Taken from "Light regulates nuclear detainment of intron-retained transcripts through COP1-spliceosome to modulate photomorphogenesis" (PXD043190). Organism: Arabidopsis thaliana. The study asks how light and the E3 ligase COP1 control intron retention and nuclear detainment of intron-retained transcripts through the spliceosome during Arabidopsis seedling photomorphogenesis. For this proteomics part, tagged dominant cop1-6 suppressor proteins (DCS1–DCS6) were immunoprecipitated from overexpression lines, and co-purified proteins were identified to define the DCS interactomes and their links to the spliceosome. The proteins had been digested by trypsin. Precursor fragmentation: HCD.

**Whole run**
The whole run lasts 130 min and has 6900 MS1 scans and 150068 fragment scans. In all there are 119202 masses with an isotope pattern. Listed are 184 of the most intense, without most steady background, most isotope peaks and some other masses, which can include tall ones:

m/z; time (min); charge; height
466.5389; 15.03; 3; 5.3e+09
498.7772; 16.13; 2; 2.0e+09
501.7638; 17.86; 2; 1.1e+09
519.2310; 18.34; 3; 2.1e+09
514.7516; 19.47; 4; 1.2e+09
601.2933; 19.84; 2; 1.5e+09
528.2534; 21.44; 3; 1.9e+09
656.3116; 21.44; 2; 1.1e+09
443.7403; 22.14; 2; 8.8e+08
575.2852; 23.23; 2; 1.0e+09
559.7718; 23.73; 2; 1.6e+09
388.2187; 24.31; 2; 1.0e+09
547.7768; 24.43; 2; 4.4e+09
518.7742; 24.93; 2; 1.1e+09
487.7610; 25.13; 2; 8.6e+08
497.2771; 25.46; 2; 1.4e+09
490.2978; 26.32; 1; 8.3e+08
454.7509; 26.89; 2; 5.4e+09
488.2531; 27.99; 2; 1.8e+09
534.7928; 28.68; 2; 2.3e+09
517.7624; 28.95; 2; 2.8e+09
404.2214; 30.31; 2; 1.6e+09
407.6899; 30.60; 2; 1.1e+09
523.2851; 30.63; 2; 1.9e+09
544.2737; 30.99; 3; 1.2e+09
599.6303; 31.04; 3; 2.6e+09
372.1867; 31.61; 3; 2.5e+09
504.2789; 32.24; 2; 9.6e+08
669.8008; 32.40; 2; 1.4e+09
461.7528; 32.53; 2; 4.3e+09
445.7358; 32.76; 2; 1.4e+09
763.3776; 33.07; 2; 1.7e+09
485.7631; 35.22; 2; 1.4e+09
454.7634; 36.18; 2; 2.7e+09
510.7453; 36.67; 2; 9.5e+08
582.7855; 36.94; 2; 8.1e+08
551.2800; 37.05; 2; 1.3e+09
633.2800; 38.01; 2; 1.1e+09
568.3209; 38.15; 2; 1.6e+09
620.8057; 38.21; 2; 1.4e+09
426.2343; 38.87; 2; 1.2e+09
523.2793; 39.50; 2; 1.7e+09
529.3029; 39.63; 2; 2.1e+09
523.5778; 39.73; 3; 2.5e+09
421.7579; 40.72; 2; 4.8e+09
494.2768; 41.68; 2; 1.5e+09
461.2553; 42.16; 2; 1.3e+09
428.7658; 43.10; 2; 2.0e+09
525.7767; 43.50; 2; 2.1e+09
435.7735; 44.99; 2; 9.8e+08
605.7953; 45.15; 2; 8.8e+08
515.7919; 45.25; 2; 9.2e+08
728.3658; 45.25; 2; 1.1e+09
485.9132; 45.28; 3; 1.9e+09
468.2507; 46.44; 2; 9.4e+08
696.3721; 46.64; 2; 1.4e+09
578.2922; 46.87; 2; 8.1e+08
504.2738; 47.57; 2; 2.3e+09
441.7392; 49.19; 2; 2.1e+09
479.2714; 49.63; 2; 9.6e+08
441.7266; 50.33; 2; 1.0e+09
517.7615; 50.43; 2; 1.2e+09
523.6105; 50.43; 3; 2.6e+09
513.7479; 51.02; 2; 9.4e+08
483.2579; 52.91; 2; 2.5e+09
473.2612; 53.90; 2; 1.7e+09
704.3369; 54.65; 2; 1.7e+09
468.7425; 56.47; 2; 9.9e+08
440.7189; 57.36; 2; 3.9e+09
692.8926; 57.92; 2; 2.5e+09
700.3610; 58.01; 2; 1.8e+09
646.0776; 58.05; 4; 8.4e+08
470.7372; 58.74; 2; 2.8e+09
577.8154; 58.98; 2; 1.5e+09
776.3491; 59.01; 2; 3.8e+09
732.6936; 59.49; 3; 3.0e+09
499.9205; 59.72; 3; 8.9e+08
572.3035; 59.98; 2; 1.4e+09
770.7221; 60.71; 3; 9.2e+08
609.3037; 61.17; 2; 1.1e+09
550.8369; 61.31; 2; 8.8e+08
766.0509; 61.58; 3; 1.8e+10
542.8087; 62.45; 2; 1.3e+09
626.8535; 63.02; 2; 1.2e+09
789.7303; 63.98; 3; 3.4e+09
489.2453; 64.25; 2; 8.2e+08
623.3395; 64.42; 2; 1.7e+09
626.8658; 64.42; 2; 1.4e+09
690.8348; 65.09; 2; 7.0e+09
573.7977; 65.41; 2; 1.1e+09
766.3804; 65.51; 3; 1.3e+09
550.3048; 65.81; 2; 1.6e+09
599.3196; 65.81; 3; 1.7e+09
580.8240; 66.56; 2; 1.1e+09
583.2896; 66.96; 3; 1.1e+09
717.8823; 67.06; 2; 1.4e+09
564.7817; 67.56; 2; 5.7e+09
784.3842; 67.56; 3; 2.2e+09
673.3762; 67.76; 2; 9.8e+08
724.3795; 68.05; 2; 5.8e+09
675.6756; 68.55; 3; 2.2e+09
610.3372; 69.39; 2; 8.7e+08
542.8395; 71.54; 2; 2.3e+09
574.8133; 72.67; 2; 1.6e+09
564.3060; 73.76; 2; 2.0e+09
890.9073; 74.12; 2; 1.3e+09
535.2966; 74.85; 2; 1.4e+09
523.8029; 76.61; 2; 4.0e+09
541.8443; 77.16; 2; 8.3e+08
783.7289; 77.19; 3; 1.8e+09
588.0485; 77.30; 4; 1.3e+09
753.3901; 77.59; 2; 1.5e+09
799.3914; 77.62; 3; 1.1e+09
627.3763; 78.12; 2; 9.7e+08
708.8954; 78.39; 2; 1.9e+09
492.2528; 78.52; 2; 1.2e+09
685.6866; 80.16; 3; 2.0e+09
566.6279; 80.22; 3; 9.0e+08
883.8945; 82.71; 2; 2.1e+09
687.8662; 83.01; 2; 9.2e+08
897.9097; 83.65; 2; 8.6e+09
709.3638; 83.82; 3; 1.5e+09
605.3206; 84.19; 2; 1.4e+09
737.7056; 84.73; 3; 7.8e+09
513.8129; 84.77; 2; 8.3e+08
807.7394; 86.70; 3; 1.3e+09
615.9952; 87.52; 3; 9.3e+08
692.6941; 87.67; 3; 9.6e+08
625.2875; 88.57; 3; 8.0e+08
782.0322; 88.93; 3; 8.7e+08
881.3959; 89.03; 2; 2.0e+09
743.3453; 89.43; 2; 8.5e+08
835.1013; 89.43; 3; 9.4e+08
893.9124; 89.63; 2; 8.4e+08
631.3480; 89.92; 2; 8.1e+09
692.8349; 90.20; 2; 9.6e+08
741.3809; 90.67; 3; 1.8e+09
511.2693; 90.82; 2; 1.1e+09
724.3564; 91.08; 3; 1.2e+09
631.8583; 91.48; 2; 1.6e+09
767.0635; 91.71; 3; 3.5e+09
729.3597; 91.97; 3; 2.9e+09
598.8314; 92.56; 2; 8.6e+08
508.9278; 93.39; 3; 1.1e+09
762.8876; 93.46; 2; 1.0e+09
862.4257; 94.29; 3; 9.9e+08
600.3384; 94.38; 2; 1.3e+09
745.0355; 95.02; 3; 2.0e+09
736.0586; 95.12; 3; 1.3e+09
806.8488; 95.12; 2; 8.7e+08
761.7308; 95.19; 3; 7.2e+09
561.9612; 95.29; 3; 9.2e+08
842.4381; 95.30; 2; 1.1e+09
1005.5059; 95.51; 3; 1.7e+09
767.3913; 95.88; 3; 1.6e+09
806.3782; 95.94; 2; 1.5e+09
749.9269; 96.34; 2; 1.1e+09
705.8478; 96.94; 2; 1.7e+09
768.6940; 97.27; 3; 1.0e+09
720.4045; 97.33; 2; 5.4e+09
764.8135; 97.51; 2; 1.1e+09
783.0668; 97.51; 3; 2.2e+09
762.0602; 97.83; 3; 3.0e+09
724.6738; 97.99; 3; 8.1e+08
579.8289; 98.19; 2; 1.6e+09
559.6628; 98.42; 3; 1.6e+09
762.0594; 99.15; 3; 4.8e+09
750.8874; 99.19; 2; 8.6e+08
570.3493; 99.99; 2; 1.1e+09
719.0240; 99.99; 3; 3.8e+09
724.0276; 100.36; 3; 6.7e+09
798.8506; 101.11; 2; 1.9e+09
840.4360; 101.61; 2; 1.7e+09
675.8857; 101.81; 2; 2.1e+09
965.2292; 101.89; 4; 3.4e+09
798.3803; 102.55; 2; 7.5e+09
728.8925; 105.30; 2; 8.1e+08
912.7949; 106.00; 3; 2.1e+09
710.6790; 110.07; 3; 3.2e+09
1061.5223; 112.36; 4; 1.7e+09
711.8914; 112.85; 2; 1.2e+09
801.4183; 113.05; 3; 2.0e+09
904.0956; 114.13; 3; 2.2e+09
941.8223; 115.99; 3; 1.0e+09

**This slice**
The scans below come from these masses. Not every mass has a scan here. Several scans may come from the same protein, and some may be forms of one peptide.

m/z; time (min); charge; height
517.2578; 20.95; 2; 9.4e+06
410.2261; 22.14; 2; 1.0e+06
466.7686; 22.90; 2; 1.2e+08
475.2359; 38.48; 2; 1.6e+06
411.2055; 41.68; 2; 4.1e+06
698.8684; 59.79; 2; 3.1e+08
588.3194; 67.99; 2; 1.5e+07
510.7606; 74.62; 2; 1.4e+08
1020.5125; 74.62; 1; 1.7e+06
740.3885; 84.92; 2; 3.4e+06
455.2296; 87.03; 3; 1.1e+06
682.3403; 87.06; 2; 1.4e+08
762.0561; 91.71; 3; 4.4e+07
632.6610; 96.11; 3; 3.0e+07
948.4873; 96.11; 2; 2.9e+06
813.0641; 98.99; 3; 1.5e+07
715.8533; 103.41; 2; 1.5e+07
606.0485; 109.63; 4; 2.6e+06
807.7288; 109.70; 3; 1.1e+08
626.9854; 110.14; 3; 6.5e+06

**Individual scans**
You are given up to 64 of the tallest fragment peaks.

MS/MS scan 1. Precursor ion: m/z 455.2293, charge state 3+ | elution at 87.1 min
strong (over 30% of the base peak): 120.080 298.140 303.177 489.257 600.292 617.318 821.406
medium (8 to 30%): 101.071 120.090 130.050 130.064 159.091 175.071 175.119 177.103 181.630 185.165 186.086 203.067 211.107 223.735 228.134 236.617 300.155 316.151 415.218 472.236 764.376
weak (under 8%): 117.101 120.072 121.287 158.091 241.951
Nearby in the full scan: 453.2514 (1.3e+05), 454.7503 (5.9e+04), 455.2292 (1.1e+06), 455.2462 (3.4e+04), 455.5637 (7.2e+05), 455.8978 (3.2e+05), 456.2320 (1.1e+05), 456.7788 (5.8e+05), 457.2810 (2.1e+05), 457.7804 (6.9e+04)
First choice: DSIVQGFQWGAR, confident
Protein: 110 kDa U5 small nuclear ribonucleoprotein component CLO (CLO, Q9LNC5) (or a close relative)
Annotation: 101.071 is imm Q, 120.080 is imm F, 158.091 is y1-17, 159.091 is imm W, 175.071 is a2, 175.119 is y1, 186.086 is internal QG, 203.067 is b2, 228.134 is internal VQ, 236.617 is y4-17^2, 298.140 is b3-18, 303.177 is y3, 316.151 is b3, 415.218 is b4, 472.236 is y4-17, 489.257 is y4, 600.292 is b6, 617.318 is y5, 764.376 is y6, 821.406 is y7

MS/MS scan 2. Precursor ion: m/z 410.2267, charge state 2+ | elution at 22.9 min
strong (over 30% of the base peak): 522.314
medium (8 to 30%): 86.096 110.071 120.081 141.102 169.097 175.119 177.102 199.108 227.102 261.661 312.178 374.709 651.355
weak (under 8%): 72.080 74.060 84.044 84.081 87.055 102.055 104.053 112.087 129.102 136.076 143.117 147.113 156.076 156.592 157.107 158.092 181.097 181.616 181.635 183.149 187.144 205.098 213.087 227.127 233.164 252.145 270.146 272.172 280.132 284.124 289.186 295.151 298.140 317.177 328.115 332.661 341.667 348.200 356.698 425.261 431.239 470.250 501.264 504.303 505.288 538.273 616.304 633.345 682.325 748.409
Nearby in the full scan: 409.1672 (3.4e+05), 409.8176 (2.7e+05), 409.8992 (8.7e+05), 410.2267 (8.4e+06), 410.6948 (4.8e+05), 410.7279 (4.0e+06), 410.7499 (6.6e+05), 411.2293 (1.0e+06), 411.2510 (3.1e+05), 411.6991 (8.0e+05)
First choice: APEPLHR, confident
Protein: 110 kDa U5 small nuclear ribonucleoprotein component CLO (CLO, Q9LNC5) (or a close relative)
Annotation: 84.044 is imm E-18, 86.096 is imm L/I, 102.055 is imm E, 110.071 is imm H, 112.087 is imm R-17, 141.102 is a2, 157.107 is y1-18, 158.092 is y1-17, 169.097 is b2, 175.119 is y1, 199.108 is internal PE-28, 227.102 is internal PE, 261.661 is y4^2, 270.146 is a3, 280.132 is b3-18, 295.151 is y2-17, 298.140 is b3, 312.178 is y2, 317.177 is y5-18^2, 348.200 is internal PLH, 374.709 is y6^2, 425.261 is y3, 504.303 is y4-18, 505.288 is y4-17, 522.314 is y4, 633.345 is y5-18, 651.355 is y5, 748.409 is y6

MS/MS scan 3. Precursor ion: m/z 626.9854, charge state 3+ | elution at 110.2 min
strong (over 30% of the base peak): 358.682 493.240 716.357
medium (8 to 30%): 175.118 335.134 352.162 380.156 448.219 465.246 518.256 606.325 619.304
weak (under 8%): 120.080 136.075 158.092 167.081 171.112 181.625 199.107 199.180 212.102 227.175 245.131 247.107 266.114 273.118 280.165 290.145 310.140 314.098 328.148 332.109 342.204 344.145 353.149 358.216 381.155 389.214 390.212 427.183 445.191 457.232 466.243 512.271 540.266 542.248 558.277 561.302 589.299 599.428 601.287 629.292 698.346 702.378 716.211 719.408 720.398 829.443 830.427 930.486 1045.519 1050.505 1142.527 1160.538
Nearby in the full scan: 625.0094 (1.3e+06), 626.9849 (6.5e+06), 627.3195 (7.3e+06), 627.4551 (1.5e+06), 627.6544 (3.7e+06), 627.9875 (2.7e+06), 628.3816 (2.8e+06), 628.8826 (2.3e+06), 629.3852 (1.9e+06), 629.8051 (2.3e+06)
First choice: [-17.0265]-QGPNILLDDTLPTEVDR, confident
Protein: 110 kDa U5 small nuclear ribonucleoprotein component CLO (CLO, Q9LNC5)
Annotation: 158.092 is y1-17, 171.112 is internal PT-28, 175.118 is y1, 199.107 is internal PT, 199.180 is internal IL-28, 212.102 is internal PN, 227.175 is internal IL, 266.114 is b3, 273.118 is y2-17, 290.145 is y2, 310.140 is internal PTE-18, 314.098 is internal DDT-18, 328.148 is internal PTE, 332.109 is internal DDT, 342.204 is internal LLD, 344.145 is internal LDD, 352.162 is a4, 358.682 is y6^2, 380.156 is b4, 389.214 is y3, 445.191 is internal LDDT, 457.232 is y8-17^2, 465.246 is a5, 493.240 is b5, 518.256 is y4, 542.248 is internal PTEVD, 589.299 is b6-17, 601.287 is y5-18, 606.325 is b6, 619.304 is y5, 698.346 is y6-18, 702.378 is b7-17, 716.357 is y6, 719.408 is b7, 829.443 is y7, 930.486 is y8, 1045.519 is y9, 1050.505 is b10, 1142.527 is y10-18, 1160.538 is y10

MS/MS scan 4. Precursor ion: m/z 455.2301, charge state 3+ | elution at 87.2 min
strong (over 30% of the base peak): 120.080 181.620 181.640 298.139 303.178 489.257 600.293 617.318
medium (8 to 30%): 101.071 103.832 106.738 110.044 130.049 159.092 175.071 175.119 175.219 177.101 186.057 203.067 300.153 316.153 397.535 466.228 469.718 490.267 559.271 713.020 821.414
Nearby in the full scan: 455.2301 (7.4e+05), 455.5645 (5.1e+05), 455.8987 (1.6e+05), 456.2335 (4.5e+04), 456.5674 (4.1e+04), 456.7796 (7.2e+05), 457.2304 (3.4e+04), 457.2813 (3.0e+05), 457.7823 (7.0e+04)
The same precursor as scan 1 and at about the same time. Shared peaks include scan 1's b2, b3, b6, y1, y3, y4, y5 and y7.
First choice: DSIVQGFQWGAR, confident
Protein: 110 kDa U5 small nuclear ribonucleoprotein component CLO (CLO, Q9LNC5) (or a close relative)
Annotation: 101.071 is imm Q, 120.080 is imm F, 159.092 is imm W, 175.071 is a2, 175.119 is y1, 203.067 is b2, 298.139 is b3-18, 303.178 is y3, 316.153 is b3, 489.257 is y4, 600.293 is b6, 617.318 is y5, 821.414 is y7

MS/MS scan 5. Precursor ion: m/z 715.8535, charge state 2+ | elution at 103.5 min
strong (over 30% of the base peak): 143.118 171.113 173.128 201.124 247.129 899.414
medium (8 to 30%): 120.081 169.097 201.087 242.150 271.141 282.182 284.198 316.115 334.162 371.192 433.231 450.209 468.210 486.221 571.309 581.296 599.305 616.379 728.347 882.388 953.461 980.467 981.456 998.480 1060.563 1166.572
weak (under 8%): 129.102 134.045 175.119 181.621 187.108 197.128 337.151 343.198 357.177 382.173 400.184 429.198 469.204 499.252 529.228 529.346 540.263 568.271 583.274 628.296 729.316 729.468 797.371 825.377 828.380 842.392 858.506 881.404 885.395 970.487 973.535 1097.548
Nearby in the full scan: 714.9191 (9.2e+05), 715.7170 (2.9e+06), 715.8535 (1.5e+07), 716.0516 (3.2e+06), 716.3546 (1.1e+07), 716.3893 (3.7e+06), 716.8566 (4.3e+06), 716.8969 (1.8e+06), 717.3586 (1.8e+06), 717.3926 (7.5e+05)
First choice: GLAEDIENGVVSID, confident
Protein: 110 kDa U5 small nuclear ribonucleoprotein component CLO (CLO, Q9LNC5) (or a close relative)
Annotation: 134.045 is y1, 143.118 is a2, 169.097 is internal VS-18, 171.113 is b2, 173.128 is internal SI-28, 187.108 is internal VS, 201.087 is internal AE, 201.124 is internal SI, 242.150 is b3, 247.129 is y2, 271.141 is internal NGV, 316.115 is internal AED, 334.162 is y3, 343.198 is a4, 357.177 is internal IEN, 371.192 is b4, 400.184 is internal ENGV, 429.198 is internal LAED, 433.231 is y4, 468.210 is b5-18, 486.221 is b5, 571.309 is y6-18, 581.296 is b6-18, 599.305 is b6, 728.347 is b7, 842.392 is b8, 881.404 is b9-18, 882.388 is b9-17, 899.414 is b9, 970.487 is a10, 980.467 is b10-18, 981.456 is b10-17, 998.480 is b10, 1097.548 is b11, 1166.572 is b12-18

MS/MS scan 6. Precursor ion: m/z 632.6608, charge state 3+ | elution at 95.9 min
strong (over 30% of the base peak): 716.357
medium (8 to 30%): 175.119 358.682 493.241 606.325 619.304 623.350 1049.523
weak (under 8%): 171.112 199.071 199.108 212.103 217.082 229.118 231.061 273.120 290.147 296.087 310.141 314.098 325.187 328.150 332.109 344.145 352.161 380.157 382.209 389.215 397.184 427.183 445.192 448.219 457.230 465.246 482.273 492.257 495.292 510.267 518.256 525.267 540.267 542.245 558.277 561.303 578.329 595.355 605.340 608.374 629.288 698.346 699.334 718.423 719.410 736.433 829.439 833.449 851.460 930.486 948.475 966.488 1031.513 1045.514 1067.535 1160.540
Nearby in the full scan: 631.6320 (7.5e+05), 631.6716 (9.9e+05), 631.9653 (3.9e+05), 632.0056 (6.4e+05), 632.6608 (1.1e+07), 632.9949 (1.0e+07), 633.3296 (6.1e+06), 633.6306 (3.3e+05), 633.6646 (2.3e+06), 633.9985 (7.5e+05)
Compared with scan 3, this peptide measures about 17.03 Da heavier. Recurring here: that scan's y4, y5, y6, y6^2, y7, y8, y9 and y10. Shifted by that mass: that scan's b4 to 397.184, b5 to 510.267, b6 to 623.350, b7 to 736.433, b10 to 1067.535.
First choice: QGPNILLDDTLPTEVDR, confident
Protein: 110 kDa U5 small nuclear ribonucleoprotein component CLO (CLO, Q9LNC5)
Annotation: 171.112 is internal PT-28, 175.119 is y1, 199.071 is internal DT-18, 199.108 is internal PT, 212.103 is internal PN, 217.082 is internal DT, 229.118 is internal LD, 231.061 is internal DD, 273.120 is y2-17, 290.147 is y2, 310.141 is internal PTE-18, 314.098 is internal DDT-18, 325.187 is internal PNI, 328.150 is internal PTE, 332.109 is internal DDT, 344.145 is internal LDD, 358.682 is y6^2, 380.157 is b4-17, 382.209 is internal GPNI, 389.215 is y3, 397.184 is b4, 445.192 is internal LDDT, 457.230 is y8-17^2, 482.273 is a5, 492.257 is b5-18, 493.241 is b5-17, 510.267 is b5, 518.256 is y4, 542.245 is internal PTEVD, 595.355 is a6, 605.340 is b6-18, 606.325 is b6-17, 619.304 is y5, 623.350 is b6, 698.346 is y6-18, 699.334 is y6-17, 716.357 is y6, 718.423 is b7-18, 719.410 is b7-17, 736.433 is b7, 829.439 is y7, 833.449 is b8-18, 851.460 is b8, 930.486 is y8, 948.475 is b9-18, 966.488 is b9, 1045.514 is y9, 1049.523 is b10-18, 1067.535 is b10, 1160.540 is y10

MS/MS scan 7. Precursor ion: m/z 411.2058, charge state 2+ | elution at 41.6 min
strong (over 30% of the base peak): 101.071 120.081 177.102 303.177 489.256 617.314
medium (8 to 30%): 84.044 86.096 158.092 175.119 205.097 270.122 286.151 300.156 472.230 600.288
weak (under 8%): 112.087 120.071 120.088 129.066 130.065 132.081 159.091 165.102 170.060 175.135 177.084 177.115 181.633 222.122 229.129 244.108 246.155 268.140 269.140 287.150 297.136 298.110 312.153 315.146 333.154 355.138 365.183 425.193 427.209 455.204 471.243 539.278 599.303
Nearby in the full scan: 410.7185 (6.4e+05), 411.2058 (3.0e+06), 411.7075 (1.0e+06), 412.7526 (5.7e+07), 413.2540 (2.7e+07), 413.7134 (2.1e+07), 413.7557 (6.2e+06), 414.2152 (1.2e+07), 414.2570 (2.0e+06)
Relative to scan 1, the neutral mass is about 542.27 Da lighter. The peaks in common include that scan's y1, y3, y4 and y5.
First choice: GFQWGAR, confident
Protein: 110 kDa U5 small nuclear ribonucleoprotein component CLO (CLO, Q9LNC5) (or a close relative)
Annotation: 84.044 is imm Q-17, 101.071 is imm Q, 112.087 is imm R-17, 120.081 is imm F, 129.066 is internal GA, 158.092 is y1-17, 159.091 is imm W, 175.119 is y1, 177.102 is a2, 205.097 is b2, 229.129 is y2-17, 244.108 is internal WG, 246.155 is y2, 286.151 is y3-17, 303.177 is y3, 315.146 is b3-18, 333.154 is b3, 471.243 is y4-18, 472.230 is y4-17, 489.256 is y4, 600.288 is y5-17, 617.314 is y5

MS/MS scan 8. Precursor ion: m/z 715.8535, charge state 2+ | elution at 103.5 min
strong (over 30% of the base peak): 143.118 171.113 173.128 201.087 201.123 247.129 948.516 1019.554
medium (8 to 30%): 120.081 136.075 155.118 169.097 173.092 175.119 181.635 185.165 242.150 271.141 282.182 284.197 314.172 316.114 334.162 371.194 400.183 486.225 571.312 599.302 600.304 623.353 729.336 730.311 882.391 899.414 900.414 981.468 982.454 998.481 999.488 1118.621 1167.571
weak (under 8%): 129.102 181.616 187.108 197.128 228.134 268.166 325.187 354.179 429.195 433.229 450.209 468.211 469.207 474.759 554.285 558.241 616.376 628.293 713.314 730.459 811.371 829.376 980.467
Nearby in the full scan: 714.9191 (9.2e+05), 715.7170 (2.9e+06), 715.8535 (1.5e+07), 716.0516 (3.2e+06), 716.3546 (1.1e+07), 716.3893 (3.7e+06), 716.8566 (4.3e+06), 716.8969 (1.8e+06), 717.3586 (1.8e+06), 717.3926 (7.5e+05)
Same precursor as scan 5 and at about the same time. Shared peaks include scan 5's b4, b5, b6, b9, b10, y2, y3 and y4.
First choice: GLAEDIENGVVSID, confident
Protein: 110 kDa U5 small nuclear ribonucleoprotein component CLO (CLO, Q9LNC5) (or a close relative)
Annotation: 143.118 is a2, 171.113 is b2, 242.150 is b3, 247.129 is y2, 271.141 is internal NGV, 314.172 is internal LAE, 316.114 is internal AED, 334.162 is y3, 371.194 is b4, 400.183 is internal ENGV, 429.195 is internal LAED, 433.229 is y4, 468.211 is b5-18, 486.225 is b5, 571.312 is y6-18, 599.302 is b6, 882.391 is b9-17, 899.414 is b9, 980.467 is b10-18, 998.481 is b10

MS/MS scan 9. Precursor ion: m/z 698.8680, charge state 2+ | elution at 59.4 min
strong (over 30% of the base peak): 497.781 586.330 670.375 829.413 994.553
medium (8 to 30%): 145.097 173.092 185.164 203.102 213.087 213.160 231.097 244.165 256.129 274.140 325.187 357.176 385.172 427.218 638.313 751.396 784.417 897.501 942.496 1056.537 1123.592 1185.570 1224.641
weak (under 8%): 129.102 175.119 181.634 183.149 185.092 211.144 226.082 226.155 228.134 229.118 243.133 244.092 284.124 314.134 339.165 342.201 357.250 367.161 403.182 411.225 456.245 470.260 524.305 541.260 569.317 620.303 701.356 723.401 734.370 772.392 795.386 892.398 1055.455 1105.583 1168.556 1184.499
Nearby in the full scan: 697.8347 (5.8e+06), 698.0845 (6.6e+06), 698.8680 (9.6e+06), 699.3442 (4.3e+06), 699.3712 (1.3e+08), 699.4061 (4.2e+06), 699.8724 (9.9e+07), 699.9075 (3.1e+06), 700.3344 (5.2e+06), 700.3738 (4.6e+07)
First choice: TATEPLNPSELPK, confident
Protein: 110 kDa U5 small nuclear ribonucleoprotein component CLO (CLO, Q9LNC5) (or a close relative)
Annotation: 129.102 is y1-18, 145.097 is a2, 173.092 is b2, 183.149 is internal PL-28, 185.092 is internal PS, 203.102 is internal TE-28, 211.144 is internal PL, 213.087 is internal TE-18, 226.155 is y2-18, 228.134 is internal LN, 231.097 is internal TE, 243.133 is internal EL, 244.165 is y2, 256.129 is b3-18, 274.140 is b3, 314.134 is internal PSE, 325.187 is internal PLN, 357.250 is y3, 385.172 is b4-18, 403.182 is b4, 427.218 is internal PSEL, 497.781 is y9^2, 638.313 is internal PLNPSE, 670.375 is y6, 784.417 is y7, 897.501 is y8, 994.553 is y9, 1105.583 is y10-18, 1123.592 is y10, 1224.641 is y11
Likely co-fragmented peptide: VLENLGADPSNIR, 2+, precursor 699.37. Ions: 175.119 is y1, 213.160 is b2, 342.201 is b3, 456.245 is b4, 586.330 is y5, 701.356 is y6, 772.392 is y7, 829.413 is y8, 942.496 is y9, 1056.537 is y10

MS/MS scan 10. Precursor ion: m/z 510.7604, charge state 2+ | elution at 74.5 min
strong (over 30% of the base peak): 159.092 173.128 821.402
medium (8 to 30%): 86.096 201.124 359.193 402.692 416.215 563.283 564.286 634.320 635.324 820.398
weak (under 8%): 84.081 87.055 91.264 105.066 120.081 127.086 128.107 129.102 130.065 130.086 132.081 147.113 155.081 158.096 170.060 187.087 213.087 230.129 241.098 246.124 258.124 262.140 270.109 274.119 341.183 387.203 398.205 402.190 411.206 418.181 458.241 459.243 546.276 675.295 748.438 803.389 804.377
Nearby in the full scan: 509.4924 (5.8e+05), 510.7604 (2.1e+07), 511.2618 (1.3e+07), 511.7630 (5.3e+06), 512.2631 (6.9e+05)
First choice: SIWAFGPDK, confident
Protein: 110 kDa U5 small nuclear ribonucleoprotein component CLO (CLO, Q9LNC5) (or a close relative)
Annotation: 84.081 is imm K-17, 86.096 is imm L/I, 120.081 is imm F, 127.086 is internal GP-28, 129.102 is y1-18, 130.086 is y1-17, 147.113 is y1, 155.081 is internal GP, 159.092 is imm W, 173.128 is a2, 201.124 is b2, 213.087 is internal PD, 230.129 is internal WA-28, 258.124 is internal WA, 262.140 is y2, 270.109 is internal GPD, 341.183 is y3-18, 359.193 is y3, 387.203 is b3, 398.205 is y4-18, 402.190 is y7-17^2, 416.215 is y4, 458.241 is b4, 563.283 is y5, 634.320 is y6, 820.398 is y7

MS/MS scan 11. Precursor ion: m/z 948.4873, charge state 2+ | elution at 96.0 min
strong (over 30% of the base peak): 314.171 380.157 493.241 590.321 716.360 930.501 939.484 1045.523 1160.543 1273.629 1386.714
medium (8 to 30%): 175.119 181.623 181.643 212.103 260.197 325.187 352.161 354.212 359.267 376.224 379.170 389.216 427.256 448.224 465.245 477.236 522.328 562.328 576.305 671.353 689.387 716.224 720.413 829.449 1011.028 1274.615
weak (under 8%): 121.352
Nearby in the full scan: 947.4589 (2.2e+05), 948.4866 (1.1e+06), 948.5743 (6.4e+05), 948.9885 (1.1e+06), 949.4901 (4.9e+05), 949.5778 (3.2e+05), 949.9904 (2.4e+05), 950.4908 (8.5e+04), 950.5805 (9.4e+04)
The same neutral mass as scan 6, in a different charge state and at about the same time. Shared peaks include that scan's y1, y3, y6, y7, y8, y9 and y10.
First choice: QGPNILLDDTLPTEVDR, confident
Protein: 110 kDa U5 small nuclear ribonucleoprotein component CLO (CLO, Q9LNC5)
Annotation: 175.119 is y1, 212.103 is internal PN, 325.187 is internal PNI, 379.170 is b4-18, 380.157 is b4-17, 389.216 is y3, 493.241 is b5-17, 716.360 is y6, 829.449 is y7, 930.501 is y8, 939.484 is parent-18^2, 1045.523 is y9, 1160.543 is y10, 1273.629 is y11, 1386.714 is y12

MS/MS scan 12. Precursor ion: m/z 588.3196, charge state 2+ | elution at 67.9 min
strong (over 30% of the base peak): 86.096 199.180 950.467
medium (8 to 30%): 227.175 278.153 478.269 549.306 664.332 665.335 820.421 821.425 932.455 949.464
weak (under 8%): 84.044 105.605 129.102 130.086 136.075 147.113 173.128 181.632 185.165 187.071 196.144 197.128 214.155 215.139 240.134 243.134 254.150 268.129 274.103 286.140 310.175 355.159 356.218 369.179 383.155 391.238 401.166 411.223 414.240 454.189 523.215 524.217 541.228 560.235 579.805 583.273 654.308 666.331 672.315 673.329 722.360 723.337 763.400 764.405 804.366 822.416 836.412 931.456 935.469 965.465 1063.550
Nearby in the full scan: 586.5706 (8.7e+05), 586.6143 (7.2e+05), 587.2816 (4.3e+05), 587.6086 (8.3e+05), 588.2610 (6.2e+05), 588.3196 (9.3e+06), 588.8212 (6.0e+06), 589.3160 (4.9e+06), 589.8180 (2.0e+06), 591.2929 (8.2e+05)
First choice: LIEGVDASIMK, confident
Protein: 110 kDa U5 small nuclear ribonucleoprotein component CLO (CLO, Q9LNC5) (or a close relative)
Annotation: 84.044 is imm E-18, 86.096 is imm L/I, 129.102 is y1-18, 130.086 is y1-17, 147.113 is y1, 187.071 is internal EG, 199.180 is a2, 215.139 is internal IE-28, 227.175 is b2, 243.134 is internal IE, 268.129 is internal EGV-18, 274.103 is internal DAS, 278.153 is y2, 286.140 is internal EGV, 356.218 is b3, 391.238 is y3, 401.166 is internal EGVD, 478.269 is y4, 549.306 is y5, 579.805 is parent-17^2, 664.332 is y6, 763.400 is y7, 820.421 is y8, 931.456 is y9-18, 949.464 is y9

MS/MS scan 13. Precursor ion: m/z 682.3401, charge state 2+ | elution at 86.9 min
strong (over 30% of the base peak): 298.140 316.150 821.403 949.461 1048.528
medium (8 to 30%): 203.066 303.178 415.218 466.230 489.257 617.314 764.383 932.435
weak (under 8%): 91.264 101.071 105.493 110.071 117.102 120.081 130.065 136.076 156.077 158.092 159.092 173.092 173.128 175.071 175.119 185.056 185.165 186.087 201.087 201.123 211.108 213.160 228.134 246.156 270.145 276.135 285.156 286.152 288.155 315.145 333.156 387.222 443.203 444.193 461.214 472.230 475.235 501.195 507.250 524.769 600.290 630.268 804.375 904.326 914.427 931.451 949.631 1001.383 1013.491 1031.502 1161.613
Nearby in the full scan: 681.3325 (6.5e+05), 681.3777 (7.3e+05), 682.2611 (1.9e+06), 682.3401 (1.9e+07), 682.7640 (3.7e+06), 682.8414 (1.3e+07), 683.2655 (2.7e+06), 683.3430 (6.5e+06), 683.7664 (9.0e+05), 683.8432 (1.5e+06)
Same neutral mass as scan 1, at another charge and at about the same time. The peaks in common include scan 1's b3, b4, y1, y3, y4, y5, y6 and y7.
First choice: DSIVQGFQWGAR, confident
Protein: 110 kDa U5 small nuclear ribonucleoprotein component CLO (CLO, Q9LNC5) (or a close relative)
Annotation: 101.071 is imm Q, 120.081 is imm F, 158.092 is y1-17, 159.092 is imm W, 173.128 is internal SI-28, 175.071 is a2, 175.119 is y1, 185.056 is b2-18, 185.165 is internal IV-28, 186.087 is internal QG, 201.123 is internal SI, 203.066 is b2, 213.160 is internal IV, 228.134 is internal VQ, 246.156 is y2, 276.135 is internal FQ, 285.156 is internal VQG, 286.152 is y3-17, 288.155 is a3, 298.140 is b3-18, 303.178 is y3, 315.145 is internal QW, 316.150 is b3, 333.156 is internal QGF, 387.222 is a4, 415.218 is b4, 443.203 is internal QWGA, 461.214 is internal QGFQ, 472.230 is y4-17, 475.235 is y8^2, 489.257 is y4, 524.769 is y9^2, 617.314 is y5, 764.383 is y6, 804.375 is y7-17, 821.403 is y7, 932.435 is y8-17, 949.461 is y8, 1031.502 is y9-17, 1048.528 is y9, 1161.613 is y10

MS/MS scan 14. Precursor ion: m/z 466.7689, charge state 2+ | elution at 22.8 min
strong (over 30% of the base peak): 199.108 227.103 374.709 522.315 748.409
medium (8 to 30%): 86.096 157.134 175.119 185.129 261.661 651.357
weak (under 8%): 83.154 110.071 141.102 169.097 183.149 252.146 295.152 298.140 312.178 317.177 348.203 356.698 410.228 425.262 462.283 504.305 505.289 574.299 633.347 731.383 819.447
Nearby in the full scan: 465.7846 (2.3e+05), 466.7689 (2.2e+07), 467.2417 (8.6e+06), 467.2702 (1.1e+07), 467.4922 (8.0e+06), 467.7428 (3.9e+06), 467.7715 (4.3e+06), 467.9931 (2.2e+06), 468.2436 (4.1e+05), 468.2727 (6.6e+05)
Compared with scan 2, this peptide measures about 113.08 Da heavier. The peaks in common include that scan's y1, y2, y3, y4, y4^2, y5, y6 and y6^2.
First choice: IAPEPLHR, confident
Protein: 110 kDa U5 small nuclear ribonucleoprotein component CLO (CLO, Q9LNC5) (or a close relative)
Annotation: 86.096 is imm L/I, 110.071 is imm H, 141.102 is internal AP-28, 157.134 is a2, 169.097 is internal AP, 175.119 is y1, 185.129 is b2, 199.108 is internal PE-28, 227.103 is internal PE, 261.661 is y4^2, 295.152 is y2-17, 298.140 is internal APE, 312.178 is y2, 317.177 is y5-18^2, 348.203 is internal PLH, 374.709 is y6^2, 410.228 is y7^2, 425.262 is y3, 504.305 is y4-18, 505.289 is y4-17, 522.315 is y4, 574.299 is internal PEPLH, 633.347 is y5-18, 651.357 is y5, 731.383 is y6-17, 748.409 is y6, 819.447 is y7

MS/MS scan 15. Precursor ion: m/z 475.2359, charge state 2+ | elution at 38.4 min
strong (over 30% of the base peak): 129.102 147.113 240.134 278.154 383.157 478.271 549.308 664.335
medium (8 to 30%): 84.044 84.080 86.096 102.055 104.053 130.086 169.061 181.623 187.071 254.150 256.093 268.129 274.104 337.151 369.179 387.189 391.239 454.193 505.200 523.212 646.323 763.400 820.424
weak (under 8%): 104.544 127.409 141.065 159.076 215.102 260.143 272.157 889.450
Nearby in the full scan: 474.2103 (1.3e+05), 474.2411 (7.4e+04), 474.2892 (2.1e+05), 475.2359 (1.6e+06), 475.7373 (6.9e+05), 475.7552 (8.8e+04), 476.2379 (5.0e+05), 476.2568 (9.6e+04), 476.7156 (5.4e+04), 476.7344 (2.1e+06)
Relative to scan 12, this peptide measures about 226.17 Da lighter. Shared peaks include scan 12's y1, y2, y3, y4, y5, y6, y7 and y8.
First choice: EGVDASIMK, confident
Protein: 110 kDa U5 small nuclear ribonucleoprotein component CLO (CLO, Q9LNC5) (or a close relative)
Annotation: 84.044 is imm E-18, 84.080 is imm K-17, 86.096 is imm L/I, 102.055 is a1, 104.053 is imm M, 129.102 is y1-18, 130.086 is y1-17, 147.113 is y1, 159.076 is a2, 169.061 is b2-18, 187.071 is b2, 215.102 is internal VD, 256.093 is internal DAS-18, 260.143 is y2-18, 268.129 is b3-18, 274.104 is internal DAS, 278.154 is y2, 383.157 is b4-18, 387.189 is internal DASI, 391.239 is y3, 454.193 is b5-18, 478.271 is y4, 549.308 is y5, 646.323 is y6-18, 664.335 is y6, 763.400 is y7, 820.424 is y8

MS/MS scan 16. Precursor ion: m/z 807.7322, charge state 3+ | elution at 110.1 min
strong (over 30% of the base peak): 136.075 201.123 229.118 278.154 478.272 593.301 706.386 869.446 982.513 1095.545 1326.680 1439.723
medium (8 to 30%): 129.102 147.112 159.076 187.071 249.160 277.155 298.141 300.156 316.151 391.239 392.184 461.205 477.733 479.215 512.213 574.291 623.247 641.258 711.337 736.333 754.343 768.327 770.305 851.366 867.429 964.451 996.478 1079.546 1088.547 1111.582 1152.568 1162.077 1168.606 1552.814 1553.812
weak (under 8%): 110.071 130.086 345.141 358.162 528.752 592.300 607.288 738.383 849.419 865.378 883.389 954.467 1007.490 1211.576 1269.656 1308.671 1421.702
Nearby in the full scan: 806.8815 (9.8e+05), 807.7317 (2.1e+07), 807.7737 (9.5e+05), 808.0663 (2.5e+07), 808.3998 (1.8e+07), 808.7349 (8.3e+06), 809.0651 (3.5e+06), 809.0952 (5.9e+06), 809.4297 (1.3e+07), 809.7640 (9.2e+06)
First choice: VEESGEHTILGTGELYLDSIMK, confident
Protein: 110 kDa U5 small nuclear ribonucleoprotein component CLO (CLO, Q9LNC5)
Annotation: 110.071 is imm H, 129.102 is y1-18, 130.086 is y1-17, 136.075 is imm Y, 147.112 is y1, 159.076 is internal GT, 187.071 is internal GE, 201.123 is a2, 229.118 is b2, 249.160 is internal LY-28, 277.155 is internal LY, 278.154 is y2, 298.141 is internal LDS-18, 300.156 is internal GEL, 316.151 is internal LDS, 345.141 is internal GTGE, 358.162 is b3, 391.239 is y3, 392.184 is internal YLD, 478.272 is y4, 479.215 is internal YLDS, 593.301 is y5, 706.386 is y6, 711.337 is b14-18^2, 768.327 is b7, 849.419 is b16-18^2, 851.366 is b8-18, 869.446 is y7, 964.451 is b9-18, 982.513 is y8, 1088.547 is y20-17^2, 1095.545 is b10, 1111.582 is y9, 1152.568 is b11, 1168.606 is y10, 1269.656 is y11, 1308.671 is y12-18, 1326.680 is y12, 1439.723 is y13, 1552.814 is y14, 1553.812 is y14 isotope

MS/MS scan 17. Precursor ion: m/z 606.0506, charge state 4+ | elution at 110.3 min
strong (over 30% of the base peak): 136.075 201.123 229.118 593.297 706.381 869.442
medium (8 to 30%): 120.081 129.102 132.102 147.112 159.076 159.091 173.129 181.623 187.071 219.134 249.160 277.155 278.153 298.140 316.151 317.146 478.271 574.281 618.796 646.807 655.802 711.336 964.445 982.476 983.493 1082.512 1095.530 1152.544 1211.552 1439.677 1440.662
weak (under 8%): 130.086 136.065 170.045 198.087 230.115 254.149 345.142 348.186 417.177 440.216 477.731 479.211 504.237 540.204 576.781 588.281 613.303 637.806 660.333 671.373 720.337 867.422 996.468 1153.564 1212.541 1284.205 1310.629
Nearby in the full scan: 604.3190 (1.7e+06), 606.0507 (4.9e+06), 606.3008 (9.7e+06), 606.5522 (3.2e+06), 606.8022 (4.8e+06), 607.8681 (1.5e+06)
Same neutral mass as scan 16, at another charge and at about the same time. Shared peaks include scan 16's b10, b11, y1, y2, y4, y5, y6 and y7.
First choice: VEESGEHTILGTGELYLDSIMK, confident
Protein: 110 kDa U5 small nuclear ribonucleoprotein component CLO (CLO, Q9LNC5)
Annotation: 129.102 is y1-18, 130.086 is y1-17, 136.075 is imm Y, 147.112 is y1, 159.076 is internal GT, 187.071 is internal GE, 201.123 is a2, 229.118 is b2, 249.160 is internal LY-28, 277.155 is internal LY, 278.153 is y2, 298.140 is internal LDS-18, 316.151 is internal LDS, 345.142 is internal GTGE, 478.271 is y4, 479.211 is internal YLDS, 576.781 is b11^2, 593.297 is y5, 646.807 is b13-18^2, 706.381 is y6, 711.336 is b14-18^2, 720.337 is b14^2, 869.442 is y7, 964.445 is b9-18, 1095.530 is b10, 1152.544 is b11, 1310.629 is b13, 1439.677 is b14

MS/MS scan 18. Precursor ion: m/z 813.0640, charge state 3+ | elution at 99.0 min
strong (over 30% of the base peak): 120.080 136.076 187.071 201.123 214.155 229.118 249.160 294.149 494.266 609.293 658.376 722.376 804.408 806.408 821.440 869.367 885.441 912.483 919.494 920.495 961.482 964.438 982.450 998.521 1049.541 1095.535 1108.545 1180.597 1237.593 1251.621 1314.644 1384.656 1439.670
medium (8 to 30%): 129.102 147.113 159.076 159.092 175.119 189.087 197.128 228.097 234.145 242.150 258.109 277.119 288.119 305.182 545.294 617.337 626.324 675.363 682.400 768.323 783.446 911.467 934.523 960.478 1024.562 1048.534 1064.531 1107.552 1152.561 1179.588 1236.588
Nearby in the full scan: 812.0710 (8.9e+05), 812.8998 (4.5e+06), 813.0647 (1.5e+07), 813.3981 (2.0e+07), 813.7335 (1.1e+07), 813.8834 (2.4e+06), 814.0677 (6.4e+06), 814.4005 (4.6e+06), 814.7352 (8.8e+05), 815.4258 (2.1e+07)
Relative to scan 16, the neutral mass is about 16.00 Da heavier. Recurring here: scan 16's b2, b7, b10, b11 and y1. Moved by the same mass: scan 16's y2 to 294.149, y4 to 494.266, y5 to 609.293, y6 to 722.376, y7 to 885.441.
First choice: VEESGEHTILGTGELYLDSIM[+15.9949]K, confident
Protein: 110 kDa U5 small nuclear ribonucleoprotein component CLO (CLO, Q9LNC5)
Annotation: 129.102 is y1-18, 136.076 is imm Y, 147.113 is y1, 201.123 is a2, 229.118 is b2, 288.119 is internal TGE, 294.149 is y2, 494.266 is y4, 545.294 is y5-64, 609.293 is y5, 658.376 is y6-64, 722.376 is y6, 768.323 is b7, 821.440 is y7-64, 869.367 is b8, 885.441 is y7, 934.523 is y8-64, 964.438 is b9-18, 982.450 is b9, 998.521 is y8, 1095.535 is b10, 1152.561 is b11, 1439.670 is b14

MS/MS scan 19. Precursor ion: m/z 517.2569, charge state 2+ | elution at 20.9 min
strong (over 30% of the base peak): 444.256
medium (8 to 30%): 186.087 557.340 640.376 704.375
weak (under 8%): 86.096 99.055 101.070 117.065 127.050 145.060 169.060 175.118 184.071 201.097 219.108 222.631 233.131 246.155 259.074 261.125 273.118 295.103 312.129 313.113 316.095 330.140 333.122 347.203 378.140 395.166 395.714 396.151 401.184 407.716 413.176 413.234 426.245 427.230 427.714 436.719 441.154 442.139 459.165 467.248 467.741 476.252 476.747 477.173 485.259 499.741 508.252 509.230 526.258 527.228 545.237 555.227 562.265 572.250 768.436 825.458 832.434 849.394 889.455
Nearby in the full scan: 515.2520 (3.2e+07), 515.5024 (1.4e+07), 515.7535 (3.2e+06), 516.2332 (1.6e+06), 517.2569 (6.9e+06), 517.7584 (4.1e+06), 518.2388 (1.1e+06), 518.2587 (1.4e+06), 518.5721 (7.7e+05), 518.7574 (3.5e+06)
First choice: GSGQM[+15.9949]IPTAR, confident
Protein: 110 kDa U5 small nuclear ribonucleoprotein component CLO (CLO, Q9LNC5) (or a close relative)
Annotation: 86.096 is imm L/I, 101.070 is imm Q, 117.065 is a2, 127.050 is b2-18, 145.060 is b2, 175.118 is y1, 184.071 is b3-18, 186.087 is internal GQ, 233.131 is internal M[+15.9949]I-28, 246.155 is y2, 261.125 is internal M[+15.9949]I, 273.118 is internal SGQ, 312.129 is b4-18, 313.113 is b4-17, 330.140 is b4, 333.122 is internal GQM[+15.9949], 347.203 is y3, 407.716 is y7-18^2, 413.176 is b5-64, 426.245 is y4-18, 427.230 is y4-17, 436.719 is y8-17^2, 444.256 is y4, 459.165 is b5-18, 477.173 is b5, 485.259 is parent-64^2, 508.252 is parent-18^2, 526.258 is b6-64, 557.340 is y5, 572.250 is b6-18, 640.376 is y6-64, 704.375 is y6, 768.436 is y7-64, 825.458 is y8-64, 832.434 is y7, 889.455 is y8

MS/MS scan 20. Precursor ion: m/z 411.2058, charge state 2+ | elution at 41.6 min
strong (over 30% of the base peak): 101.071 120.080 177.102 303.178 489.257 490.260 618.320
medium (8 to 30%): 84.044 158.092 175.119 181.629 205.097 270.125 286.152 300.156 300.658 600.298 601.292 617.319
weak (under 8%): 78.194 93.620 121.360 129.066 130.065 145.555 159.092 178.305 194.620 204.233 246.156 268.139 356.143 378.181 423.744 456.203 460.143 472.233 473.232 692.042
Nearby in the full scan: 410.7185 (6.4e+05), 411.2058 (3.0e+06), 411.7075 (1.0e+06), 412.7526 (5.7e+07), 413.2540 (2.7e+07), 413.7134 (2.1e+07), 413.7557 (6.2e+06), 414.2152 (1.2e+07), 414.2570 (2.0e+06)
The same precursor as scan 7 and at about the same time. The peaks in common include scan 7's b2, y1, y2, y3, y4 and y5.
First choice: GFQWGAR, confident
Protein: 110 kDa U5 small nuclear ribonucleoprotein component CLO (CLO, Q9LNC5) (or a close relative)
Annotation: 84.044 is imm Q-17, 101.071 is imm Q, 120.080 is imm F, 129.066 is internal GA, 158.092 is y1-17, 159.092 is imm W, 175.119 is y1, 177.102 is a2, 205.097 is b2, 246.156 is y2, 286.152 is y3-17, 303.178 is y3, 472.233 is y4-17, 489.257 is y4, 617.319 is y5

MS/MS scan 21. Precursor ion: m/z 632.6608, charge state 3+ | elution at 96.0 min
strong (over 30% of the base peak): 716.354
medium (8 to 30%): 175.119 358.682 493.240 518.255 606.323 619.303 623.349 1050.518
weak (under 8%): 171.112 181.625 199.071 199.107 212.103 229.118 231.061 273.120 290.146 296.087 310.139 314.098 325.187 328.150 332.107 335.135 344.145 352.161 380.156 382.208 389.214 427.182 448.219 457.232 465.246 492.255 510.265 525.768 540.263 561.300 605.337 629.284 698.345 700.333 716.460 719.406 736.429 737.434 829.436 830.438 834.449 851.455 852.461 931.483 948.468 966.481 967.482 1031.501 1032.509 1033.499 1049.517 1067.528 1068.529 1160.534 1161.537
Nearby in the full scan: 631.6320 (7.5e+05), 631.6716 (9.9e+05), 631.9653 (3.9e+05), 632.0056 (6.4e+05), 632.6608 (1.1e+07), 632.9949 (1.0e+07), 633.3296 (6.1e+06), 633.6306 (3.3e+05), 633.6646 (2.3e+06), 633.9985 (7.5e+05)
Same precursor as scan 6 and at about the same time. The peaks in common include scan 6's y2, y3, y4, y5, y6, y6^2, y7 and y10.
First choice: QGPNILLDDTLPTEVDR, confident
Protein: 110 kDa U5 small nuclear ribonucleoprotein component CLO (CLO, Q9LNC5)
Annotation: 171.112 is internal PT-28, 175.119 is y1, 199.107 is internal PT, 212.103 is internal PN, 229.118 is internal LD, 231.061 is internal DD, 273.120 is y2-17, 290.146 is y2, 310.139 is internal PTE-18, 314.098 is internal DDT-18, 325.187 is internal PNI, 328.150 is internal PTE, 332.107 is internal DDT, 344.145 is internal LDD, 358.682 is y6^2, 380.156 is b4-17, 382.208 is internal GPNI, 389.214 is y3, 457.232 is y8-17^2, 492.255 is b5-18, 493.240 is b5-17, 510.265 is b5, 518.255 is y4, 605.337 is b6-18, 606.323 is b6-17, 619.303 is y5, 623.349 is b6, 698.345 is y6-18, 716.354 is y6, 719.406 is b7-17, 736.429 is b7, 829.436 is y7, 851.455 is b8, 948.468 is b9-18, 966.481 is b9, 1049.517 is b10-18, 1050.518 is b10-17, 1067.528 is b10, 1160.534 is y10, 1161.537 is y10 isotope

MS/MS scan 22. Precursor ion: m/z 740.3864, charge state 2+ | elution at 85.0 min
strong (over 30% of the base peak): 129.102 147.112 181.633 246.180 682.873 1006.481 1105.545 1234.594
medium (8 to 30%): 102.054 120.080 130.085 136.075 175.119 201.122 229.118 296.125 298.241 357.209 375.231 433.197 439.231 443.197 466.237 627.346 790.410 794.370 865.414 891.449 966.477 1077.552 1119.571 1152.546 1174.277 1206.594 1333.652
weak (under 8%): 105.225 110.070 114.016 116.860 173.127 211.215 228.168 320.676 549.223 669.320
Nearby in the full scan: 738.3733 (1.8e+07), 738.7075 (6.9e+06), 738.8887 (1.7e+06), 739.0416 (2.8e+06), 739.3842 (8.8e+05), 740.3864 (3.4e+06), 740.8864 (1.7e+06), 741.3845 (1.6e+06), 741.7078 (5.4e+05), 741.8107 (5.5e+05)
First choice: DLRELYSEVEVK, confident
Protein: 110 kDa U5 small nuclear ribonucleoprotein component CLO (CLO, Q9LNC5)
Annotation: 102.054 is imm E, 129.102 is y1-18, 130.085 is y1-17, 136.075 is imm Y, 147.112 is y1, 201.122 is a2, 228.168 is y2-18, 229.118 is b2, 246.180 is y2, 357.209 is y3-18, 627.346 is b5, 682.873 is y11^2, 790.410 is b6, 1006.481 is b8, 1077.552 is y9-18, 1105.545 is b9, 1206.594 is a10, 1234.594 is b10, 1333.652 is b11

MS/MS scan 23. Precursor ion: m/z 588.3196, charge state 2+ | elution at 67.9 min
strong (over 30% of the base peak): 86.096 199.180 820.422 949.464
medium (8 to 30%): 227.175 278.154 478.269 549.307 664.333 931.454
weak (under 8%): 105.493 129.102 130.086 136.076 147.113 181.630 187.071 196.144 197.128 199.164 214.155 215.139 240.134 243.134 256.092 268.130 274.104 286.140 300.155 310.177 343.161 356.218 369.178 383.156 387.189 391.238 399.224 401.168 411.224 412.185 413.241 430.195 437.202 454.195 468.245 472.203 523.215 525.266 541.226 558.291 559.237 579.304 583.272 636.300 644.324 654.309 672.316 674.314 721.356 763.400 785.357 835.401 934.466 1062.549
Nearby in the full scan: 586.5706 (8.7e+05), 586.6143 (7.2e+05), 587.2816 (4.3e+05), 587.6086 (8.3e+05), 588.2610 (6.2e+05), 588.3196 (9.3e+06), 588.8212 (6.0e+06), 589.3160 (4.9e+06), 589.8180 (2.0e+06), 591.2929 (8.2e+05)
Same precursor as scan 12 and at about the same time. The peaks in common include that scan's y2, y3, y4, y5, y6, y7, y8 and y9.
First choice: LIEGVDASIMK, confident
Protein: 110 kDa U5 small nuclear ribonucleoprotein component CLO (CLO, Q9LNC5) (or a close relative)
Annotation: 86.096 is imm L/I, 129.102 is y1-18, 130.086 is y1-17, 147.113 is y1, 187.071 is internal EG, 199.180 is a2, 215.139 is internal IE-28, 227.175 is b2, 243.134 is internal IE, 256.092 is internal DAS-18, 268.130 is internal EGV-18, 274.104 is internal DAS, 278.154 is y2, 286.140 is internal EGV, 300.155 is internal IEG, 343.161 is internal GVDA, 356.218 is b3, 387.189 is internal DASI, 391.238 is y3, 399.224 is internal IEGV, 401.168 is internal EGVD, 413.241 is b4, 478.269 is y4, 549.307 is y5, 664.333 is y6, 763.400 is y7, 820.422 is y8, 931.454 is y9-18, 949.464 is y9, 1062.549 is y10

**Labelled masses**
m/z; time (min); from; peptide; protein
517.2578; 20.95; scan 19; GSGQM[+15.9949]IPTAR; CLO (or a close relative)
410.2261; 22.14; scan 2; APEPLHR; CLO (or a close relative)
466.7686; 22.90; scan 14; IAPEPLHR; CLO (or a close relative)
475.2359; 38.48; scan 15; EGVDASIMK; CLO (or a close relative)
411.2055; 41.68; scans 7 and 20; GFQWGAR; CLO (or a close relative)
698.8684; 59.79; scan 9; TATEPLNPSELPK; CLO (or a close relative)
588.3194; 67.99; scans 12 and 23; LIEGVDASIMK; CLO (or a close relative)
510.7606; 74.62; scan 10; SIWAFGPDK; CLO (or a close relative)
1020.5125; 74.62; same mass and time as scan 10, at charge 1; SIWAFGPDK; CLO (or a close relative)
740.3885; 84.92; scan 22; DLRELYSEVEVK; CLO
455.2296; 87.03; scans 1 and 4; DSIVQGFQWGAR; CLO (or a close relative)
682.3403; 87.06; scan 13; DSIVQGFQWGAR; CLO (or a close relative)
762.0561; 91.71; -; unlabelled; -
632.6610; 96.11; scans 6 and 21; QGPNILLDDTLPTEVDR; CLO
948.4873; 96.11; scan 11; QGPNILLDDTLPTEVDR; CLO
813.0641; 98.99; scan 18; VEESGEHTILGTGELYLDSIM[+15.9949]K; CLO
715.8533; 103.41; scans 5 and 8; GLAEDIENGVVSID; CLO (or a close relative)
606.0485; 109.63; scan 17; VEESGEHTILGTGELYLDSIMK; CLO
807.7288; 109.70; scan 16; VEESGEHTILGTGELYLDSIMK; CLO
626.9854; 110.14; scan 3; [-17.0265]-QGPNILLDDTLPTEVDR; CLO

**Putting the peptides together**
- Scans 1, 2, 3, 4, 5, 6, 7, 8, 9, 10, 11, 12, 13, 14, 15, 16, 17, 18, 19, 20, 21, 22 and 23: 13 peptides of 110 kDa U5 small nuclear ribonucleoprotein component CLO (CLO, Q9LNC5). These scans cover residues 565-575, 604-616, 635-668, 709-722, 745-770, 778-789 and 810-827 of its 987 residues. 10 of the peptides could also come from a close relative.